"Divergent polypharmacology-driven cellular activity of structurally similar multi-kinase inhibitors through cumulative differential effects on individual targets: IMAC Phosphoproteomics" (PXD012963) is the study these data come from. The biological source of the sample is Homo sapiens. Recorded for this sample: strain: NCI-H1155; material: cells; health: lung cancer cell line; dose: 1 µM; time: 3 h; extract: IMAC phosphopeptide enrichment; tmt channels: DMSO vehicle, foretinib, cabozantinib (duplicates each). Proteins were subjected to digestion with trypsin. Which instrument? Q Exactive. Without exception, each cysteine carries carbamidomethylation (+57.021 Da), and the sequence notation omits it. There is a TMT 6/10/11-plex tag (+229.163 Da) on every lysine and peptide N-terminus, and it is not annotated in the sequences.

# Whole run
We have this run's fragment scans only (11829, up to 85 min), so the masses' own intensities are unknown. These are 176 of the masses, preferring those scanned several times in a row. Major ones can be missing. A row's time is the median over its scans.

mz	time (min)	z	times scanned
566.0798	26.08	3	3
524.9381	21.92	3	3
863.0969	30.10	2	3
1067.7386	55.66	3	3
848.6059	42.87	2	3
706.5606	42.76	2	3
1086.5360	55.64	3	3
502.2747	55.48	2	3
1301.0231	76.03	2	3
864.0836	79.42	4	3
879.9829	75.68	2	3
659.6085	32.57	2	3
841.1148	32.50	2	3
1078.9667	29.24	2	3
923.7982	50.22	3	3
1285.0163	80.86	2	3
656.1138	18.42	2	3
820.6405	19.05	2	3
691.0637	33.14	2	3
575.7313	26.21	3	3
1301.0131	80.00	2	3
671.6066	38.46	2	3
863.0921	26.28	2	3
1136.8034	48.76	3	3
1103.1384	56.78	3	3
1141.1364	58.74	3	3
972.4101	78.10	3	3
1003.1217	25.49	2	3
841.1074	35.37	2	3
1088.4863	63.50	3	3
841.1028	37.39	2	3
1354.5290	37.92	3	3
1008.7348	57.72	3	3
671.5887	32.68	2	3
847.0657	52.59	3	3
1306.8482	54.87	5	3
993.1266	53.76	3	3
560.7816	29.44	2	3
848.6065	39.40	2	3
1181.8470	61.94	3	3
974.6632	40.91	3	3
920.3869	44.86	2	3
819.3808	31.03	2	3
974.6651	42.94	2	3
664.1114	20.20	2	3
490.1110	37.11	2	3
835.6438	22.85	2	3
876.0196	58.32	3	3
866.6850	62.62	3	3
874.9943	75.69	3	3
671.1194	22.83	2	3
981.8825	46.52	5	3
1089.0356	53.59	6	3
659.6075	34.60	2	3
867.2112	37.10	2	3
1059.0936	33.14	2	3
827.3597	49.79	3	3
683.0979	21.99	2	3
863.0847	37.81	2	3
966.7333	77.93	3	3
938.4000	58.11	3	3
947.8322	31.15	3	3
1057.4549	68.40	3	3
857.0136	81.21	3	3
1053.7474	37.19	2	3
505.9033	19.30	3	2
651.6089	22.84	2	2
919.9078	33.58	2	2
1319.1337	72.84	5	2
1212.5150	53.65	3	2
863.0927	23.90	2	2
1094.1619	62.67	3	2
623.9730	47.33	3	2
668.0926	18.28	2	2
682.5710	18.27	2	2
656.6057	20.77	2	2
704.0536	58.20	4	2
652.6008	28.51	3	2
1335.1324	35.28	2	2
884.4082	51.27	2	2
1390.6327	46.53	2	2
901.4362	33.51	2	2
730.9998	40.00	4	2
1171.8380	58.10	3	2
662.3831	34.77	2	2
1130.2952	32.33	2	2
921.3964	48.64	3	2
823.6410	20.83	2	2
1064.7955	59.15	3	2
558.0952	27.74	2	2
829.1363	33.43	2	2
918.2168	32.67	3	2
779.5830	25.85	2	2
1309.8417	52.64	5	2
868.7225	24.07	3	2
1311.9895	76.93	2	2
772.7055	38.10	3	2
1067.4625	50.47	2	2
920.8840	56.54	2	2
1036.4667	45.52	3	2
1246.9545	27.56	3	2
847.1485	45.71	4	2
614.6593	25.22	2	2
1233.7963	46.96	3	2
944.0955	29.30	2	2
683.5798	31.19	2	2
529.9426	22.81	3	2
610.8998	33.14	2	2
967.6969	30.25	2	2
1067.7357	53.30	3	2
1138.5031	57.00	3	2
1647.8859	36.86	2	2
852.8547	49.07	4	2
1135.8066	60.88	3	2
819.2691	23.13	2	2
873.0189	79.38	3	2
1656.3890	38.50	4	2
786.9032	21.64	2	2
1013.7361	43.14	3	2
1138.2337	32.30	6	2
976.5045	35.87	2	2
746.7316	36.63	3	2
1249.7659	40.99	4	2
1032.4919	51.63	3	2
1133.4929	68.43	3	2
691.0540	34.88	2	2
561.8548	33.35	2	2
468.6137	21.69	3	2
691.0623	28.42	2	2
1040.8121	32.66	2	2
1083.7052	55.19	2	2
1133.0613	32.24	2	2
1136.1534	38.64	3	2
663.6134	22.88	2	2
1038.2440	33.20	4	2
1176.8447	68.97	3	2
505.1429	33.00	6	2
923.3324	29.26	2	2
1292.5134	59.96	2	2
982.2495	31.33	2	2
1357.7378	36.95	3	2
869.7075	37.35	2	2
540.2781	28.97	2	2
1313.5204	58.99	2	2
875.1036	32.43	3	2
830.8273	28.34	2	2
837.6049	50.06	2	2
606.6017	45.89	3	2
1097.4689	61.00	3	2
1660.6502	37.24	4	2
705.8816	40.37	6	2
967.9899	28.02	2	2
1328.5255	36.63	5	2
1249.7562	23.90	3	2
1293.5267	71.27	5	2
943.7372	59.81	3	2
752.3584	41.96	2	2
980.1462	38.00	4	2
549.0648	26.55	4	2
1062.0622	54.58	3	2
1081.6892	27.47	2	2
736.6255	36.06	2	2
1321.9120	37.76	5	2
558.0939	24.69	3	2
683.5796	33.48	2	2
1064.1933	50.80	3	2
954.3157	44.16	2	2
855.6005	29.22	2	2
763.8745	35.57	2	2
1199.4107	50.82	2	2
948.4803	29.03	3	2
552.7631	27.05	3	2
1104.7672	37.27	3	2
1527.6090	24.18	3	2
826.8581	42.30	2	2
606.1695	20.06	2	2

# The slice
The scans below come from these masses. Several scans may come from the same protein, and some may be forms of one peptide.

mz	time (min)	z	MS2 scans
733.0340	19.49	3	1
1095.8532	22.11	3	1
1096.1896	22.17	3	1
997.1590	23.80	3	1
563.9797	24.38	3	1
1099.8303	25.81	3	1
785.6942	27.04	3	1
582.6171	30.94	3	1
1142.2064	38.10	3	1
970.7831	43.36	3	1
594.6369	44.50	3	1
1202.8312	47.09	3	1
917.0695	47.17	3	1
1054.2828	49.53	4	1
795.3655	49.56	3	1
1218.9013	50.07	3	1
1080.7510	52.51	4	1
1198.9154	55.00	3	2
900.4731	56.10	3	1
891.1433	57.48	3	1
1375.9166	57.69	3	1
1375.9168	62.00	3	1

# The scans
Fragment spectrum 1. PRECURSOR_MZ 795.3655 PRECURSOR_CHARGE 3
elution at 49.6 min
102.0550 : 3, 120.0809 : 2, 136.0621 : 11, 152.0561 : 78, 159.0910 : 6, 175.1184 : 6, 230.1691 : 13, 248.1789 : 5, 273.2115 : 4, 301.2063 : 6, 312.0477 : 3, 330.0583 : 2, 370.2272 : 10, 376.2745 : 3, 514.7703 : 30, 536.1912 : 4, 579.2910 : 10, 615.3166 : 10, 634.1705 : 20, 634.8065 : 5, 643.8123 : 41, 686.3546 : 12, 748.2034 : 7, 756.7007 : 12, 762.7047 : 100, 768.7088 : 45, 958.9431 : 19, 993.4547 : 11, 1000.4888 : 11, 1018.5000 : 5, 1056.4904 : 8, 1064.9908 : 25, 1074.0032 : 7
Best match: AS[Phospho]WESLDEEWRAPQAGSR
Estimated confidence: fairly high
From: Cdc42 effector protein 1 (CDC42EP1, Q00587)
Assigned peaks:
mz,ion
175.12,y1
615.32,y6
686.35,y7
514.77,y9++
579.29,y10++
643.81,y11++
958.94,y16++
301.21,b1
634.81,y11-H2O++
993.45,y17-H3PO4++
370.23,b2-H3PO4
1000.49,b7-H3PO4
1056.49,b17-H3PO4++
273.21,a1
762.70,precursor-H3PO4+++
102.06,imm. E
159.09,imm. W
230.17,whole tag

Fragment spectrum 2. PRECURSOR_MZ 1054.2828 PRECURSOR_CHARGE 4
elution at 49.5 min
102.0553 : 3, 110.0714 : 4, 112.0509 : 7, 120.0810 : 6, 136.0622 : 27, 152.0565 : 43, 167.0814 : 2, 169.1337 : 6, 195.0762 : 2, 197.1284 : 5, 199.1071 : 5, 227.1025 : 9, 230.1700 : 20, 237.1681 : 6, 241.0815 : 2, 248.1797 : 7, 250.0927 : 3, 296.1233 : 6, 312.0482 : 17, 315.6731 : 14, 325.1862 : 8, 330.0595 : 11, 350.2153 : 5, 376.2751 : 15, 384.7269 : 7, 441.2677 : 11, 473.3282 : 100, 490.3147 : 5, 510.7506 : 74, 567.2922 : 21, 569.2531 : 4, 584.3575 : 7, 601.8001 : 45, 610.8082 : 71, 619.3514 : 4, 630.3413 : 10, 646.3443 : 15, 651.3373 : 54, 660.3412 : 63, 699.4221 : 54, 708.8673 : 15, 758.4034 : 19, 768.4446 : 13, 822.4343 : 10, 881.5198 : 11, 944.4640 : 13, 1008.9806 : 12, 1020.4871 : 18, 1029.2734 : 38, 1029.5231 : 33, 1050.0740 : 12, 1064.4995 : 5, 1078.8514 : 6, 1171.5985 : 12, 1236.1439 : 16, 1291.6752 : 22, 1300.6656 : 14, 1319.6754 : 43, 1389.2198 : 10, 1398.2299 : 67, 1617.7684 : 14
Best match: REDFQDISVPVQEDELSKVEESSEIS[Phospho]PEPK at M+1
Estimated confidence: high
From: Ubiquitin carboxyl-terminal hydrolase 1 (USP1, O94782)
Assigned peaks:
mz,ion
376.28,y1
473.33,y2
237.17,y2++
699.42,y4
350.22,y4++
630.34,b3
315.67,b3++
1020.49,b6
510.75,b6++
567.29,b7++
610.81,b8++
1319.68,b9
660.34,b9++
708.87,b10++
758.40,b11++
822.43,b12++
944.46,b14++
1008.98,b15++
584.36,y3-H2O
768.44,y5-H3PO4
384.73,y5-H3PO4++
881.52,y6-H3PO4
441.27,y6-H3PO4++
1050.07,y15-H3PO4++
1300.67,y19-H3PO4++
601.80,b8-H2O++
651.34,b9-H2O++
1291.68,a9
169.13,VP-CO internal
197.13,VP internal
199.11,PE-CO internal
227.10,PE internal
325.19,PVQ internal
569.25,PVQED internal
102.06,imm. E
120.08,imm. F
230.17,whole tag

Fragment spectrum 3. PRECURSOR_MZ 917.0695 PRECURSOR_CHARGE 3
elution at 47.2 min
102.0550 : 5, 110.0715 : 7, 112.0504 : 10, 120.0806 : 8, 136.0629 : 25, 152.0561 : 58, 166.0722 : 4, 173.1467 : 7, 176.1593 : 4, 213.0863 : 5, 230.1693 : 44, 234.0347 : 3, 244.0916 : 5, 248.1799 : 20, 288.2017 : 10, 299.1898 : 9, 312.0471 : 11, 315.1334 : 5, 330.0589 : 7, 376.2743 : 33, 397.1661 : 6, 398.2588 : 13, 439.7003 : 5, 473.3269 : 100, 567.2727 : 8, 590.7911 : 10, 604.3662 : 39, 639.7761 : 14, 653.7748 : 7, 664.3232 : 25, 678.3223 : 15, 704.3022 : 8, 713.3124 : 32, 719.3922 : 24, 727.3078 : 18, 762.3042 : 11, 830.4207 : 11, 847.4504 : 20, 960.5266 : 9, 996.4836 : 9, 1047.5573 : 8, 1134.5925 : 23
Best match: S[Phospho]VAS[Phospho]NQSEM[Oxidation]EFSSLQDMPK
Estimated confidence: fairly high
Alternative assignments: S[Phospho]VASNQS[Phospho]EM[Oxidation]EFSSLQDMPK [very low]
Positional isomers that this scan does not fully resolve.
From: Cell cycle and apoptosis regulator protein 2 (CCAR2, Q8N163)
Assigned peaks, assuming the first:
mz,ion
376.27,y1
473.33,y2
604.37,y3
719.39,y4
847.45,y5
960.53,y6
1047.56,y7
1134.59,y8
397.17,b1
567.27,b3
830.42,y5-NH3
398.26,b2-H3PO4
244.09,QD internal
102.06,imm. E
120.08,imm. F
230.17,whole tag

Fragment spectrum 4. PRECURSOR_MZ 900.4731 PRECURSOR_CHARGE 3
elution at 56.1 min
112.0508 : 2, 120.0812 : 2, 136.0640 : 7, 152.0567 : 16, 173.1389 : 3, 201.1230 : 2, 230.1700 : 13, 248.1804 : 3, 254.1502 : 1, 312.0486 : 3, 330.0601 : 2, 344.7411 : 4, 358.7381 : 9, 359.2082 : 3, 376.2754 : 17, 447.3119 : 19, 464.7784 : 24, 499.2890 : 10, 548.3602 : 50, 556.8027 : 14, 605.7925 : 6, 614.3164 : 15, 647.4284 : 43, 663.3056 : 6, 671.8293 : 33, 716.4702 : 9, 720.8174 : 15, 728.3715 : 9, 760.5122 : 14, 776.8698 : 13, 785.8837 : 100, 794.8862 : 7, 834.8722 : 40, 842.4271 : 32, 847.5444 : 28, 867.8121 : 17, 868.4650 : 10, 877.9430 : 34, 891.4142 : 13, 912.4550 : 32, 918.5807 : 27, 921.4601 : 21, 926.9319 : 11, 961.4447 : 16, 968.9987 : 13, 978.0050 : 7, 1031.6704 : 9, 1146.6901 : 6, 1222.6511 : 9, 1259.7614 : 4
Best match: EKPDS[Phospho]DDDLDIASLVTAK
Estimated confidence: high
From: Leucine zipper protein 1 (LUZP1, Q86V48)
Assigned peaks:
mz,ion
376.28,y1
447.31,y2
548.36,y3
647.43,y4
760.51,y5
847.54,y6
918.58,y7
1031.67,y8
1146.69,y9
359.21,b1
716.47,b2
358.74,b2++
464.78,b4++
605.79,b6++
663.31,b7++
720.82,b8++
834.87,b10++
891.41,b11++
926.93,b12++
499.29,b5-H3PO4++
556.80,b6-H3PO4++
614.32,b7-H3PO4++
671.83,b8-H3PO4++
728.37,b9-H3PO4++
785.88,b10-H3PO4++
842.43,b11-H3PO4++
877.94,b12-H3PO4++
921.46,b13-H3PO4++
961.44,b13-H2O++
978.01,b14-H3PO4++
867.81,precursor-H3PO4+++
201.12,SL internal
230.17,whole tag

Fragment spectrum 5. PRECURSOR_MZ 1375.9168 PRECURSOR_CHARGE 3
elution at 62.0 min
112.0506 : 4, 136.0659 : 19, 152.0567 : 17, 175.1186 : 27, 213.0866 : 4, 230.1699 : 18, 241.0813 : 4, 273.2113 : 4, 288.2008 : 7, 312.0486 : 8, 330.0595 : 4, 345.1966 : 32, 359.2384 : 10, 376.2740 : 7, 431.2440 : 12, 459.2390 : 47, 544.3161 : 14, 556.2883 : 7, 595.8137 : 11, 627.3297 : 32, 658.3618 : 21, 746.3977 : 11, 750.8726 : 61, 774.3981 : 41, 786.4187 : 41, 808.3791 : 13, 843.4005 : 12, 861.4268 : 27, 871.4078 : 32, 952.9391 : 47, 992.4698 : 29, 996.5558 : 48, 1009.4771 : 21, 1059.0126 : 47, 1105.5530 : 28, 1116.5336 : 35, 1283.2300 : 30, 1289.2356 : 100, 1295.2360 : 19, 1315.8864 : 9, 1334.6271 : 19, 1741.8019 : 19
Best match: DNPAFSMLNDS[Phospho]DDDVIYGS[Phospho]DYEEM[Oxidation]PLQNGQAIR at M+1
Estimated confidence: low
Alternative assignments: DNPAFSMLNDS[Phospho]DDDVIYGSDY[Phospho]EEM[Oxidation]PLQNGQAIR at M+1 [very low]; DNPAFSMLNDSDDDVIYGS[Phospho]DY[Phospho]EEM[Oxidation]PLQNGQAIR at M+1 [very low]; DNPAFSMLNDS[Phospho]DDDVIY[Phospho]GSDYEEM[Oxidation]PLQNGQAIR at M+1 [very low]
Positional isomers that this scan does not fully resolve.
From: Transmembrane protein 181 (TMEM181, Q9P2C4)
Assigned peaks, assuming the first:
mz,ion
175.12,y1
288.20,y2
359.24,y3
544.32,y5
658.36,y6
786.42,y7
996.56,y9
345.20,b1
459.24,b2
556.29,b3
627.33,b4
774.40,b5
861.43,b6
992.47,b7
1105.55,b8
1334.63,b10
431.24,a2
746.40,a5
230.17,whole tag

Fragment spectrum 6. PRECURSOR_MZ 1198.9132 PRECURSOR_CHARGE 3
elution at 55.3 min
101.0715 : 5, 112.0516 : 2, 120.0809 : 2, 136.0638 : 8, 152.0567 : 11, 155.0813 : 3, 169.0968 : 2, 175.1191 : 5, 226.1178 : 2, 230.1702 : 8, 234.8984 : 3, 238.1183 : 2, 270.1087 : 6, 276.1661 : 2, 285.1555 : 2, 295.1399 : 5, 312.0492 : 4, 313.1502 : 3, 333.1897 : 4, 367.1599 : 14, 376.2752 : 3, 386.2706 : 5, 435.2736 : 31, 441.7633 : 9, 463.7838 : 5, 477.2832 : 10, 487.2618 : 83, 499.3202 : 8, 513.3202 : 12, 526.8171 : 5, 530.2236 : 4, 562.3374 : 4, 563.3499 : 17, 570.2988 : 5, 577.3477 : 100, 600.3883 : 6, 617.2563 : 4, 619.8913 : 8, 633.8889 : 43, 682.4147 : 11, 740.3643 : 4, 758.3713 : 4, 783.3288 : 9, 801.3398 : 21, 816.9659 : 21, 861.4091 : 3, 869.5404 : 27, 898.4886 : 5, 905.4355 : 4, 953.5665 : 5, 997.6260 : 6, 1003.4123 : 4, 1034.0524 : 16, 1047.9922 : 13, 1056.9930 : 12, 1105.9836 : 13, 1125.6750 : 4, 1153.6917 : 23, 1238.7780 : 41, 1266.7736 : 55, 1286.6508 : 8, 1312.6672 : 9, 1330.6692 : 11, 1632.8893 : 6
Best match: RVVLGDGVQLPPGDYSTT[Phospho]PGGTLFSTT[Phospho]PGGTR at M+2
Estimated confidence: low
Alternative assignments: RVVLGDGVQLPPGDYS[Phospho]TTPGGTLFSTT[Phospho]PGGTR at M+2 [very low]; RVVLGDGVQLPPGDYST[Phospho]TPGGTLFSTT[Phospho]PGGTR at M+2 [very low]
Positional isomers that this scan does not fully resolve.
From: Eukaryotic translation initiation factor 4E-binding protein 1 (EIF4EBP1, Q13541)
Assigned peaks, assuming the first:
mz,ion
175.12,y1
276.17,y2
333.19,y3
487.26,y5
386.27,b1
869.54,b6
435.27,b6++
463.78,b7++
513.32,b8++
1153.69,b9
577.35,b9++
1266.77,b10
633.89,b10++
682.41,b11++
816.97,b14++
570.30,y6-H3PO4
758.37,y8-H3PO4
1330.67,y14-H3PO4
1034.05,b18-H3PO4++
1286.65,b23-H2O++
1238.78,a10
155.08,PG internal
270.11,PGD internal
285.16,GVQ internal
313.15,PGGT internal
367.16,PPGD internal
530.22,PPGDY internal
617.26,PPGDYS internal
101.07,imm. Q
120.08,imm. F
230.17,whole tag

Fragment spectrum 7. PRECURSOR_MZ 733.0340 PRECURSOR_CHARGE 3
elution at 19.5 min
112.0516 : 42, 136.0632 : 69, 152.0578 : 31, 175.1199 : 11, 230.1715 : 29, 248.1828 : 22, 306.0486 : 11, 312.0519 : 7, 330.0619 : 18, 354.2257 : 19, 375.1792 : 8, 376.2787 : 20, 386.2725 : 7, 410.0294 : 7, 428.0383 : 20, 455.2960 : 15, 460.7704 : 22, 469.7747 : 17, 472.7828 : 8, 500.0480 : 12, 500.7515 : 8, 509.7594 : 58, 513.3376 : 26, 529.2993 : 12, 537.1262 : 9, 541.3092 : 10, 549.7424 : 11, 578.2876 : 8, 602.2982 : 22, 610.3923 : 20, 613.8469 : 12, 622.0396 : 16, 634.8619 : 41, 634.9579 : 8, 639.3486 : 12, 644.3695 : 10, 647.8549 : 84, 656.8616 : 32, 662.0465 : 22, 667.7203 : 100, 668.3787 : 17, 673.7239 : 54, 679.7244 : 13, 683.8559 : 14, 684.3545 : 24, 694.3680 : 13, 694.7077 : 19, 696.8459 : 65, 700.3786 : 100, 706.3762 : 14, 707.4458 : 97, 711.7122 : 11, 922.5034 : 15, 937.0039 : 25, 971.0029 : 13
Best match: RS[Phospho]PRPDHPGT[Phospho]PPHK
Estimated confidence: high
From: Wee1-like protein kinase (WEE1, P30291)
Assigned peaks:
mz,ion
376.28,y1
513.34,y2
610.39,y3
707.45,y4
354.23,y4++
386.27,b1
509.76,b6++
578.29,b7++
472.78,y7-H3PO4++
541.31,y8-H3PO4++
455.30,b2-H3PO4
460.77,b6-H3PO4++
500.75,b6-H2O++
529.30,b7-H3PO4++
696.85,b10-H3PO4++
700.38,precursor-H3PO4+++
230.17,whole tag

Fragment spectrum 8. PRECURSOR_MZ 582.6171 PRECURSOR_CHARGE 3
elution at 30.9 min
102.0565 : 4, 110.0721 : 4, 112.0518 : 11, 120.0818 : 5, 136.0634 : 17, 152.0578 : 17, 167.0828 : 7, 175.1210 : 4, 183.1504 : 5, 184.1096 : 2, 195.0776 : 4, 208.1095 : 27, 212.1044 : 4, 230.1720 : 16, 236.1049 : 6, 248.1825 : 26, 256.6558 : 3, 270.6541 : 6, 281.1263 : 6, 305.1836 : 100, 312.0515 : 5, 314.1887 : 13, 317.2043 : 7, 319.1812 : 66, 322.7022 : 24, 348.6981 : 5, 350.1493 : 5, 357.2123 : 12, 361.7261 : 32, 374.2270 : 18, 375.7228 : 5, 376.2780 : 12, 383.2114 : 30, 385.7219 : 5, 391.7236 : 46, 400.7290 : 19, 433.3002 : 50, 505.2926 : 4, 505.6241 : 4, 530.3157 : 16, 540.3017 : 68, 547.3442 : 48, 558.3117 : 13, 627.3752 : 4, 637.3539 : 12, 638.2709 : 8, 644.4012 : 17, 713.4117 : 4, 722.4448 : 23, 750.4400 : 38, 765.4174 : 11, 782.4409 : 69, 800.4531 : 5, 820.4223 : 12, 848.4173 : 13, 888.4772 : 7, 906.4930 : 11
Best match: SGPS[Phospho]PLSS[Phospho]PNGK
Estimated confidence: high
From: Ankyrin repeat domain-containing protein 17 (ANKRD17, O75179)
Assigned peaks:
mz,ion
376.28,y1
433.30,y2
547.34,y3
644.40,y4
322.70,y4++
317.20,b1
374.23,b2
848.42,b6
530.32,y3-NH3
627.38,y4-NH3
314.19,y4-NH3++
357.21,y5-H3PO4++
800.45,y6-H3PO4
400.73,y6-H3PO4++
540.30,b4-H3PO4
637.35,b5-H3PO4
750.44,b6-H3PO4
820.42,a6
230.17,whole tag

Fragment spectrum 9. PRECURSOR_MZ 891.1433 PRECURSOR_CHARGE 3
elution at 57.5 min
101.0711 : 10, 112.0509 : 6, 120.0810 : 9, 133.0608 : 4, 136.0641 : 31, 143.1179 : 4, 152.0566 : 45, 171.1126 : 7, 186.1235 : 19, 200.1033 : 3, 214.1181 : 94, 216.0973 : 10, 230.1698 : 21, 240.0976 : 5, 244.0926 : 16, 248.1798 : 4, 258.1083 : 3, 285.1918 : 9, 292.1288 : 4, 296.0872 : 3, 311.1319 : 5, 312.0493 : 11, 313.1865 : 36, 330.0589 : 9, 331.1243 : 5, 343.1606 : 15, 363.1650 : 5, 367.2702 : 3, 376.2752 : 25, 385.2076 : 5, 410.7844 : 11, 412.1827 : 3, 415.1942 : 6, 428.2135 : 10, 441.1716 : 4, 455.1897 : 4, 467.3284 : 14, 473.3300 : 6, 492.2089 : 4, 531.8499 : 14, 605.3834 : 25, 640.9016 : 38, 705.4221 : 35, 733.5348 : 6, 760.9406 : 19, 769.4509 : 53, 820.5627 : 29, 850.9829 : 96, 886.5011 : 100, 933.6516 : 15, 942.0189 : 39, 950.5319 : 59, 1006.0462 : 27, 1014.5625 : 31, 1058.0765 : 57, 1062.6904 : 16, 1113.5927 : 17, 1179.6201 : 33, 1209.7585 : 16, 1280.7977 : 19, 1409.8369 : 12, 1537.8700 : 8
Best match: T[Phospho]LDQM[Oxidation]EPY[Phospho]LIELSKK
Estimated confidence: fairly high
From: Diphthine--ammonia ligase (DPH6, Q7L8W6)
Assigned peaks:
mz,ion
376.28,y1
733.53,y2
367.27,y2++
820.56,y3
410.78,y3++
933.65,y4
467.33,y4++
1062.69,y5
531.85,y5++
101.07,imm. Q
230.17,whole tag

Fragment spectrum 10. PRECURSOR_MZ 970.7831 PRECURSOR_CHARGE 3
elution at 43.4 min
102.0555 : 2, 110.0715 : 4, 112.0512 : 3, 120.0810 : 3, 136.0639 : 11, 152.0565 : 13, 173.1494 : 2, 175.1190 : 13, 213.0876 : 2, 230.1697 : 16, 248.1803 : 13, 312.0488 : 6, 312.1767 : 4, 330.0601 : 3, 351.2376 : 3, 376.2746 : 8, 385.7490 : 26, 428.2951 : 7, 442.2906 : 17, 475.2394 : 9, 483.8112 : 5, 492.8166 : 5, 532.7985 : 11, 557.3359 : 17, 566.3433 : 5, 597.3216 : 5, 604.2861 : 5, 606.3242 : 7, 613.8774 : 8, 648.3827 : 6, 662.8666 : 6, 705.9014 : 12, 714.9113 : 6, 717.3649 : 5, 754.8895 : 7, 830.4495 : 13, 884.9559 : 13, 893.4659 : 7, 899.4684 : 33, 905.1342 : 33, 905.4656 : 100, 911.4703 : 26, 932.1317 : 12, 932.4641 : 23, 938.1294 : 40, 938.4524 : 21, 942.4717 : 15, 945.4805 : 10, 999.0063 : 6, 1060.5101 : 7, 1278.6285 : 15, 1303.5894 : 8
Best match: KNS[Phospho]ITEIS[Phospho]DNEDDLLEYHR at M+1
Estimated confidence: high
From: Pleckstrin homology-like domain family B member 1 (PHLDB1, Q86UU1)
Assigned peaks:
mz,ion
175.12,y1
312.18,y2
475.24,y3
604.29,y4
717.36,y5
830.45,y6
945.48,y7
1060.51,y8
1303.59,y10
351.24,b2++
606.32,b6++
662.87,b7++
385.75,b3-H3PO4++
442.29,b4-H3PO4++
492.82,b5-H3PO4++
532.80,b5-H2O++
557.34,b6-H3PO4++
597.32,b6-H2O++
613.88,b7-H3PO4++
754.89,b9-H3PO4++
102.06,imm. E
110.07,imm. H
230.17,whole tag

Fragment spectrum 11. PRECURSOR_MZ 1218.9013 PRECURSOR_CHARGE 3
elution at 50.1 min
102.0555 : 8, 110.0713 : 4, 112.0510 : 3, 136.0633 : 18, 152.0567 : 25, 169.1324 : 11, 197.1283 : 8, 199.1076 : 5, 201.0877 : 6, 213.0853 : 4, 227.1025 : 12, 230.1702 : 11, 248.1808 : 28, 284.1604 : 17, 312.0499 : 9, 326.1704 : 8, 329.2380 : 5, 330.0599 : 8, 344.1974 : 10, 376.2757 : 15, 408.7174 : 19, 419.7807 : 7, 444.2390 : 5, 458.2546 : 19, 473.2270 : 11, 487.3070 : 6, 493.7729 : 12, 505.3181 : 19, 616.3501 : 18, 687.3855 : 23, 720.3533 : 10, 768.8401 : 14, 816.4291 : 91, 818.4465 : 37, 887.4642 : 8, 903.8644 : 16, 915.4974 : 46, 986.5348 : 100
Best match: none found

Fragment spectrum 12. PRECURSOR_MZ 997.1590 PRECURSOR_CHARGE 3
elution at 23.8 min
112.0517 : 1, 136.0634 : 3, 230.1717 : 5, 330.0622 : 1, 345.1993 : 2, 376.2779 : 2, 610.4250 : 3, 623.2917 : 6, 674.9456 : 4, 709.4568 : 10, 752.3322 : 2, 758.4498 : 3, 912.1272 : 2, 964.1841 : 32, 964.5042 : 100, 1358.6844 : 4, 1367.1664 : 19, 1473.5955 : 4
Best match: DYDEEEQGYDS[Phospho]EKEKK at M+1
Estimated confidence: fairly high
From: Serine/arginine-rich splicing factor 11 (SRSF11, Q05519)
Assigned peaks:
mz,ion
376.28,y1
610.43,y4++
674.95,y5++
758.45,y6++
345.20,b1
623.29,b3
752.33,b4
1473.60,b10
709.46,y6-H3PO4++
230.17,whole tag

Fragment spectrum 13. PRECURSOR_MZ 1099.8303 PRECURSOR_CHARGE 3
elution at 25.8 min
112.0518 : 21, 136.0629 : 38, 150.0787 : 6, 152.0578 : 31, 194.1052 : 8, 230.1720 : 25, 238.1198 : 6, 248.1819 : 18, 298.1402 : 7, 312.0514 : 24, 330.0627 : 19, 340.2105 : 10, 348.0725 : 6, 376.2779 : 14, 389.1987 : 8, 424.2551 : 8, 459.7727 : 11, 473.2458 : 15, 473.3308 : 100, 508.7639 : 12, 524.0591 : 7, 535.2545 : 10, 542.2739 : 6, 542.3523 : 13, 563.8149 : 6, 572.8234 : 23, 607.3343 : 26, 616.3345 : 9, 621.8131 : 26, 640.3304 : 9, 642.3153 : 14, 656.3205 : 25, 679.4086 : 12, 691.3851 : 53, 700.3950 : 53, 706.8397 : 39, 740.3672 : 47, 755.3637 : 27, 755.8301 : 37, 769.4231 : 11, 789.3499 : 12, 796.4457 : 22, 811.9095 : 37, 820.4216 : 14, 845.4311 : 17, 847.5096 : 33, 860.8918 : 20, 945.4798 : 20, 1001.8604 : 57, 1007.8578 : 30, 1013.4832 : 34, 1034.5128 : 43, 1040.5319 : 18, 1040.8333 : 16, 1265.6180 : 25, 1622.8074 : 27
Best match: ARQDS[Phospho]QGEEAEPLPAS[Phospho]PEAPAHS[Phospho]PK
Estimated confidence: fairly high
From: Protein dispatched homolog 2 (DISP2, A7MBM2)
Assigned peaks:
mz,ion
376.28,y1
473.33,y2
640.33,y3
389.20,y4++
945.48,y6
473.25,y6++
508.76,y7++
621.81,y9++
789.35,y12++
700.40,b4
755.83,b11++
860.89,b13++
542.35,y3-H3PO4
679.41,y4-H3PO4
340.21,y4-H3PO4++
847.51,y6-H3PO4
424.26,y6-H3PO4++
459.77,y7-H3PO4++
572.82,y9-H3PO4++
656.32,y10-H3PO4++
740.37,y12-H3PO4++
845.43,y14-H3PO4++
769.42,b5-H3PO4
542.27,b8-H3PO4++
642.32,b10-H3PO4++
706.84,b11-H3PO4++
755.36,b12-H3PO4++
1622.81,b13-H3PO4
811.91,b13-H3PO4++
298.14,AEP internal
230.17,whole tag

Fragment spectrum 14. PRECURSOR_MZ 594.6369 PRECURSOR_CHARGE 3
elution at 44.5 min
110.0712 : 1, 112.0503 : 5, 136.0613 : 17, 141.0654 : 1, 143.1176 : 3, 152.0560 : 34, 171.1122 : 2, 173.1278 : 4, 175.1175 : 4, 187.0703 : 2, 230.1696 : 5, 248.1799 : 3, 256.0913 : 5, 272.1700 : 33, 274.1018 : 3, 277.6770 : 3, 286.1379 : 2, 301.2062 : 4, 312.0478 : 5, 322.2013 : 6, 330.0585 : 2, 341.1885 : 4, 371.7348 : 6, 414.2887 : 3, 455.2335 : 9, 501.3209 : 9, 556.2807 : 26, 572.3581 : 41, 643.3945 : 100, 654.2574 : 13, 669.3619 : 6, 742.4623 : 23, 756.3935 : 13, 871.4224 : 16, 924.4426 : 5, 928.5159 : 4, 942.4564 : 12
Best match: ALSAAVADSLTNS[Phospho]PR
Estimated confidence: high
From: Genetic suppressor element 1 (GSE1, Q14687)
Assigned peaks:
mz,ion
175.12,y1
272.17,y2
654.26,y5
301.21,b1
414.29,b2
501.32,b3
572.36,b4
643.39,b5
742.46,b6
341.19,y3-H3PO4
455.23,y4-H3PO4
556.28,y5-H3PO4
669.36,y6-H3PO4
756.39,y7-H3PO4
871.42,y8-H3PO4
942.46,y9-H3PO4
143.12,AV-CO internal
171.11,AV internal
187.07,AD internal
256.09,ADS-H2O internal
274.10,ADS internal
286.14,VAD internal
230.17,whole tag

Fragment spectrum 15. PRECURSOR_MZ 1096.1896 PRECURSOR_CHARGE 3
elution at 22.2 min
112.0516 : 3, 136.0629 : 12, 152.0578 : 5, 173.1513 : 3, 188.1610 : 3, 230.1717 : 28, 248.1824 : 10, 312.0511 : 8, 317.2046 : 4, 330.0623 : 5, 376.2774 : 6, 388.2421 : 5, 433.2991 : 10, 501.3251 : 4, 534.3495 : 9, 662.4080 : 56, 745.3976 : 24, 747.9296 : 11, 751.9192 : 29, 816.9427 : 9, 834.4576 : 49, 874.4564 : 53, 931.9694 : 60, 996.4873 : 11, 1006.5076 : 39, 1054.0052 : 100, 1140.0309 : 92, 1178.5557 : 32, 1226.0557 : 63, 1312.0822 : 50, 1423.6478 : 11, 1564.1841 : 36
Best match: SALEDKERDEDDEDGDGDGDGATGK at M+3
Estimated confidence: high
From: Methionine aminopeptidase 2 (METAP2, P50579)
Assigned peaks:
mz,ion
376.28,y1
433.30,y2
534.35,y3
662.41,y5
834.46,y7
1006.51,y9
1178.56,y11
317.20,b1
388.24,b2
501.33,b3
745.40,b5
751.92,b9++
230.17,whole tag

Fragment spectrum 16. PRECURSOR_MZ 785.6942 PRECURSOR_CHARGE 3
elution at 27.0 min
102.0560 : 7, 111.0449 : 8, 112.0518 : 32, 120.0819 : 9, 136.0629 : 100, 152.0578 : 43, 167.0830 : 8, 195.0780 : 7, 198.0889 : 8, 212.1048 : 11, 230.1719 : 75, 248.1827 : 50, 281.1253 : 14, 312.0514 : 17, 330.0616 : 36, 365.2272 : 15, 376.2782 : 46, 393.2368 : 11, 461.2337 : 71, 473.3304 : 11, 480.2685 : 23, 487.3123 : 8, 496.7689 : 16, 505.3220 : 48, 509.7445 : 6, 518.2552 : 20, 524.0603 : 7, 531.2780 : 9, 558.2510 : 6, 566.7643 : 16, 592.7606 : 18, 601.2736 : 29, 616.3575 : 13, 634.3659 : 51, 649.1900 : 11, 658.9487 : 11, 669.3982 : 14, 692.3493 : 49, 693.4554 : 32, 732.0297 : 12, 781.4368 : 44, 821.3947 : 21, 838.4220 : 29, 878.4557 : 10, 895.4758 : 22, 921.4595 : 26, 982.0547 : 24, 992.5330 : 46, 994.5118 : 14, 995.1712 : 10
Best match: YSPDEM[Oxidation]NNS[Phospho]PNFEEK
Estimated confidence: high
From: Genetic suppressor element 1 (GSE1, Q14687)
Assigned peaks:
mz,ion
376.28,y1
505.32,y2
634.37,y3
781.44,y4
895.48,y5
992.53,y6
496.77,y6++
393.24,b1
480.27,b2
692.35,b4
821.39,b5
487.31,y2-H2O
616.36,y3-H2O
878.46,y5-NH3
531.28,y7-H3PO4++
102.06,imm. E
120.08,imm. F
230.17,whole tag

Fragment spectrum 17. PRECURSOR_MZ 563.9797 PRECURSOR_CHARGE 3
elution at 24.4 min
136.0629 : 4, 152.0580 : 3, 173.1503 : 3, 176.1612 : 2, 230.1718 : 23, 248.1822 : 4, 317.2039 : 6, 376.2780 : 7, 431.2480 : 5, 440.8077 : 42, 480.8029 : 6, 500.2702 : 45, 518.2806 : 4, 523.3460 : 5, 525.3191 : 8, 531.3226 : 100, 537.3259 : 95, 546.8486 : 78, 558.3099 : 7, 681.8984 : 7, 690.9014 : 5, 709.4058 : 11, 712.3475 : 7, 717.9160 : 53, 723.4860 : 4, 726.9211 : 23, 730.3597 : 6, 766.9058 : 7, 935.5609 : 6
Best match: SNS[Phospho]PDKFK
Estimated confidence: high
From: Coiled-coil domain-containing protein 6 (CCDC6, Q16204)
Assigned peaks:
mz,ion
376.28,y1
523.35,y2
440.81,y3++
546.85,y5++
317.20,b1
431.25,b2
500.27,b3-H3PO4
712.35,b5-H3PO4
531.32,precursor-H3PO4+++
558.31,precursor-NH3+++
230.17,whole tag

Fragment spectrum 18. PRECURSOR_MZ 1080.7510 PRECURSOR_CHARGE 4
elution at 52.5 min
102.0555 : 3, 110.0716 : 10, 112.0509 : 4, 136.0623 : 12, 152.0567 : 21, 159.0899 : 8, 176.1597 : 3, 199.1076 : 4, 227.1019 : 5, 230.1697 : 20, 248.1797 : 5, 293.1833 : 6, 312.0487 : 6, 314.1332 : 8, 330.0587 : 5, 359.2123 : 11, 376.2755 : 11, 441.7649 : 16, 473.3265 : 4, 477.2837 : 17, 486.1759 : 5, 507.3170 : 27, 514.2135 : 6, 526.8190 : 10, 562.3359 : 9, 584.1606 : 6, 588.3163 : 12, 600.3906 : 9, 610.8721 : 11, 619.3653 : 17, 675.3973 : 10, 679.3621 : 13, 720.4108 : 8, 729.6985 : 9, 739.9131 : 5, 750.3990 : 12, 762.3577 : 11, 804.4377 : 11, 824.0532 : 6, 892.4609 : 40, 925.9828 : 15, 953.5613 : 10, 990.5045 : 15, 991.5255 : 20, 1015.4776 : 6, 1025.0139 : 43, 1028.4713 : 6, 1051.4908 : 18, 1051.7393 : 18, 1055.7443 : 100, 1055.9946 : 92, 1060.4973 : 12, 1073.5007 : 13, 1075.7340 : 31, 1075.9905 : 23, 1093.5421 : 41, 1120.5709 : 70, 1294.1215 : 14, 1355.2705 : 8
Best match: EFITGDVEPTDAESEWHS[Phospho]ENEEEEKLAGDMK at M+1
Estimated confidence: fairly high
From: Nucleosome assembly protein 1-like 4 (NAP1L4, Q99733)
Assigned peaks:
mz,ion
376.28,y1
507.32,y2
679.36,y4
750.40,y5
610.87,y7++
675.40,y8++
739.91,y9++
804.44,y10++
925.98,y12++
990.50,y13++
824.05,y16+++
359.21,b1
619.37,b3
720.41,b4
892.46,b6
991.53,b7
1120.57,b8
1025.01,y14-H3PO4++
1093.54,y15-H3PO4++
1055.99,precursor-H3PO4++++
1075.99,precursor-H2O++++
199.11,PT internal
227.10,EP internal
314.13,PTD internal
514.21,PTDAE internal
600.39,EKL internal
102.06,imm. E
110.07,imm. H
159.09,imm. W
230.17,whole tag

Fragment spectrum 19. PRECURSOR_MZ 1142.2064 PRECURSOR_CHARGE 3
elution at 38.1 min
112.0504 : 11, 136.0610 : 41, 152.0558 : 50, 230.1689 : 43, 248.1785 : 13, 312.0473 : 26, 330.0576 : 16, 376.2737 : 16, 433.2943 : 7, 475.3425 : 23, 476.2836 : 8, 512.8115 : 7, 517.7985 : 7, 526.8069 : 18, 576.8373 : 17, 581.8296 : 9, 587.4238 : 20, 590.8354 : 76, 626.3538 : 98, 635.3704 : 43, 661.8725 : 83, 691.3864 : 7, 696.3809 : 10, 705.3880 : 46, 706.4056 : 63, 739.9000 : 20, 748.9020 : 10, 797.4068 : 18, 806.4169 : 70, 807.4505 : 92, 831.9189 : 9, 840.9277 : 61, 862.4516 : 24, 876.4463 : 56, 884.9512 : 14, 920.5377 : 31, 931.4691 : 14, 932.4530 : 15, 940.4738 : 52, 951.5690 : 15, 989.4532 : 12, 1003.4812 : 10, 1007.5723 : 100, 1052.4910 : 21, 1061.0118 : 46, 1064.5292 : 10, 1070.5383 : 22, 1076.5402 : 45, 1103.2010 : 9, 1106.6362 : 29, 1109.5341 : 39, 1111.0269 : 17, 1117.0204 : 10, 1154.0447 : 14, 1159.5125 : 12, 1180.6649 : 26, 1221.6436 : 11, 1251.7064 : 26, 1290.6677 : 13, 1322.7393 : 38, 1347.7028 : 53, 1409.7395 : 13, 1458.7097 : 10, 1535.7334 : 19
Best match: KGGSYTQAASSDS[Phospho]AQGS[Phospho]DVSLTACKV at M+2
Estimated confidence: medium
Alternative assignments: KGGSYTQAASS[Phospho]DSAQGS[Phospho]DVSLTACKV at M+2 [very low]
Positional isomers that this scan does not fully resolve.
From: HLA class I histocompatibility antigen, A alpha chain (HLA-A, P04439)
Assigned peaks, assuming the first:
mz,ion
475.34,y2
635.37,y3
706.41,y4
807.45,y5
920.54,y6
1007.57,y7
1106.64,y8
587.42,b1
476.28,b5++
526.81,b6++
1180.66,b7
590.84,b7++
1251.71,b8
626.35,b8++
1322.74,b9
661.87,b9++
705.39,b10++
748.90,b11++
806.42,b12++
1347.70,y11-H3PO4
517.80,b6-H2O++
581.83,b7-H2O++
696.38,b10-H2O++
739.90,b11-H2O++
797.41,b12-H2O++
840.93,b13-H3PO4++
876.45,b14-H3PO4++
940.47,b15-H3PO4++
1052.49,b17-H3PO4++
230.17,whole tag

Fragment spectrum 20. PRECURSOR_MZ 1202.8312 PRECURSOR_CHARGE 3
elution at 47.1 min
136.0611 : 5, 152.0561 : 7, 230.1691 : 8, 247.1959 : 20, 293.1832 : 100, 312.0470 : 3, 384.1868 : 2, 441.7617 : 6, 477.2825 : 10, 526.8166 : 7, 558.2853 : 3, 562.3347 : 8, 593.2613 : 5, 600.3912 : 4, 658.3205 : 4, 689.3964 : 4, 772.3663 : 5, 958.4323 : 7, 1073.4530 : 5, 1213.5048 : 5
Best match: unidentified

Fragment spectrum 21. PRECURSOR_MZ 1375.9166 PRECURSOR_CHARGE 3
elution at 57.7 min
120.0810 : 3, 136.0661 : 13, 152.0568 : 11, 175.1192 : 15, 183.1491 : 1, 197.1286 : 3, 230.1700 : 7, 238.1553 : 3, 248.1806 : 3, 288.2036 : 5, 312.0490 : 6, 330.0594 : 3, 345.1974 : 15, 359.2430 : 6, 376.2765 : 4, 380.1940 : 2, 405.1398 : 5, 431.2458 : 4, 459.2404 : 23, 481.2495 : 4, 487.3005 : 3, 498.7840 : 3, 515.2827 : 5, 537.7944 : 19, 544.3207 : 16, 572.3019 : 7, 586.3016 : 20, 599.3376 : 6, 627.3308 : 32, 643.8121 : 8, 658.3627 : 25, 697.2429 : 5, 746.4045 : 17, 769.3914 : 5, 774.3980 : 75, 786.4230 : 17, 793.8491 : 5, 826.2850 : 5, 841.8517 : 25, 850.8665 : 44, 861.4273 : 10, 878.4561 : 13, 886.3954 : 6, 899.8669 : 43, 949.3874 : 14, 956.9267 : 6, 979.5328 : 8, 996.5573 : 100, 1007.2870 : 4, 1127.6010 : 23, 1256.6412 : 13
Best match: DNPAFSM[Oxidation]LNDS[Phospho]DDDVIYGS[Phospho]DYEEMPLQNGQAIR at M+1
Estimated confidence: low
Alternative assignments: DNPAFSM[Oxidation]LNDS[Phospho]DDDVIYGSDY[Phospho]EEMPLQNGQAIR at M+1 [very low]; DNPAFSM[Oxidation]LNDS[Phospho]DDDVIY[Phospho]GSDYEEMPLQNGQAIR at M+1 [very low]; DNPAFSM[Oxidation]LNDSDDDVIYGS[Phospho]DY[Phospho]EEMPLQNGQAIR at M+1 [very low]
Positional isomers that this scan does not fully resolve.
From: Transmembrane protein 181 (TMEM181, Q9P2C4), if the peptide is right
Assigned peaks, assuming the first:
mz,ion
175.12,y1
288.20,y2
359.24,y3
487.30,y4
544.32,y5
658.36,y6
786.42,y7
996.56,y9
498.78,y9++
1127.60,y10
1256.64,y11
345.20,b1
459.24,b2
627.33,b4
774.40,b5
861.43,b6
769.39,y7-NH3
979.53,y9-NH3
431.25,a2
599.34,a4
746.40,a5
120.08,imm. F
230.17,whole tag

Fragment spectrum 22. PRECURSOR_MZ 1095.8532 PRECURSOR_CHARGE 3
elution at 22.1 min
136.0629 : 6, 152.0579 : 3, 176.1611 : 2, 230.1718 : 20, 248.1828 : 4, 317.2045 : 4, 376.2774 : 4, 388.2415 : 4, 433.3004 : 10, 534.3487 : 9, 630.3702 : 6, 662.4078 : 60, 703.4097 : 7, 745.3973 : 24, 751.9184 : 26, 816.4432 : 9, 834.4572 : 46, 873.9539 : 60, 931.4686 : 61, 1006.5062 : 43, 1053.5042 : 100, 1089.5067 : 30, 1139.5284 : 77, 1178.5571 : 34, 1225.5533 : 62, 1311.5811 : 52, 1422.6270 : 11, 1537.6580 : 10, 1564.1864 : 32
Best match: SALEDKERDEDDEDGDGDGDGATGK at M+2
Estimated confidence: high
From: Methionine aminopeptidase 2 (METAP2, P50579)
Assigned peaks:
mz,ion
376.28,y1
433.30,y2
534.35,y3
662.41,y5
834.46,y7
1006.51,y9
1178.56,y11
1422.63,y13
1537.66,y14
317.20,b1
388.24,b2
630.37,b4
745.40,b5
751.92,b9++
816.44,b10++
873.95,b11++
931.47,b12++
1053.50,b14++
1139.53,b16++
1225.55,b18++
1311.58,b20++
1089.51,precursor-NH3+++
230.17,whole tag

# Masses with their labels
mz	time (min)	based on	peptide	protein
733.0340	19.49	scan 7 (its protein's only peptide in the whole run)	RS[Phospho]PRPDHPGT[Phospho]PPHK	WEE1 (rests on one peptide)
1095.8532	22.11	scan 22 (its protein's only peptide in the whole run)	SALEDKERDEDDEDGDGDGDGATGK at M+2	METAP2 (rests on one peptide)
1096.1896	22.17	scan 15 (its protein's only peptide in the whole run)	SALEDKERDEDDEDGDGDGDGATGK at M+3	METAP2 (rests on one peptide)
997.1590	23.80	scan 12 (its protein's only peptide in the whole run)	DYDEEEQGYDS[Phospho]EKEKK at M+1	SRSF11 (rests on one peptide)
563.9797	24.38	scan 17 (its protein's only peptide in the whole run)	SNS[Phospho]PDKFK	CCDC6 (rests on one peptide)
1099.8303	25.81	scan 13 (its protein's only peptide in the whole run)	ARQDS[Phospho]QGEEAEPLPAS[Phospho]PEAPAHS[Phospho]PK	DISP2 (rests on one peptide)
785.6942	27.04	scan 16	YSPDEM[Oxidation]NNS[Phospho]PNFEEK	GSE1
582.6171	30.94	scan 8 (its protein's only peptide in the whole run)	SGPS[Phospho]PLSS[Phospho]PNGK	ANKRD17 (rests on one peptide)
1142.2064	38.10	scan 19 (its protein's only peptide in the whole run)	KGGSYTQAASSDS[Phospho]AQGS[Phospho]DVSLTACKV at M+2 (site uncertain)	HLA-A (rests on one peptide)
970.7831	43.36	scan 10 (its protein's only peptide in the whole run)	KNS[Phospho]ITEIS[Phospho]DNEDDLLEYHR at M+1	PHLDB1 (rests on one peptide)
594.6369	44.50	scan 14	ALSAAVADSLTNS[Phospho]PR	GSE1
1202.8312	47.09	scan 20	no label	-
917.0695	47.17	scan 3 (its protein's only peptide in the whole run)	S[Phospho]VAS[Phospho]NQSEM[Oxidation]EFSSLQDMPK (site uncertain)	CCAR2 (rests on one peptide)
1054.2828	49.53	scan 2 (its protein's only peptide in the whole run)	REDFQDISVPVQEDELSKVEESSEIS[Phospho]PEPK at M+1	USP1 (rests on one peptide)
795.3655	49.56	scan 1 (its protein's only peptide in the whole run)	AS[Phospho]WESLDEEWRAPQAGSR	CDC42EP1 (rests on one peptide)
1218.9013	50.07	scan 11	no label	-
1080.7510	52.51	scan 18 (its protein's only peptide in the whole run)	EFITGDVEPTDAESEWHS[Phospho]ENEEEEKLAGDMK at M+1	NAP1L4 (rests on one peptide)
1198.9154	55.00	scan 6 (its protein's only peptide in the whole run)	RVVLGDGVQLPPGDYSTT[Phospho]PGGTLFSTT[Phospho]PGGTR at M+2 (site uncertain)	EIF4EBP1 (rests on one peptide)
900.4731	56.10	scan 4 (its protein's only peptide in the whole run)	EKPDS[Phospho]DDDLDIASLVTAK	LUZP1 (rests on one peptide)
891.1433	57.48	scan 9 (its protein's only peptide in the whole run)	T[Phospho]LDQM[Oxidation]EPY[Phospho]LIELSKK	DPH6 (rests on one peptide)
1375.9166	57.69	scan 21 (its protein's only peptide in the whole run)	DNPAFSM[Oxidation]LNDS[Phospho]DDDVIYGS[Phospho]DYEEMPLQNGQAIR at M+1 (only a guess)	TMEM181, if the peptide is right (rests on one peptide)
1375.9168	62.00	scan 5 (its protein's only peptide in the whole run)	DNPAFSMLNDS[Phospho]DDDVIYGS[Phospho]DYEEM[Oxidation]PLQNGQAIR at M+1 (site uncertain)	TMEM181 (rests on one peptide)

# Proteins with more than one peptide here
- Scans 14 and 16: 2 peptides of Genetic suppressor element 1 (GSE1, Q14687). These scans cover residues 849-863 and 897-911 of its 1217 residues.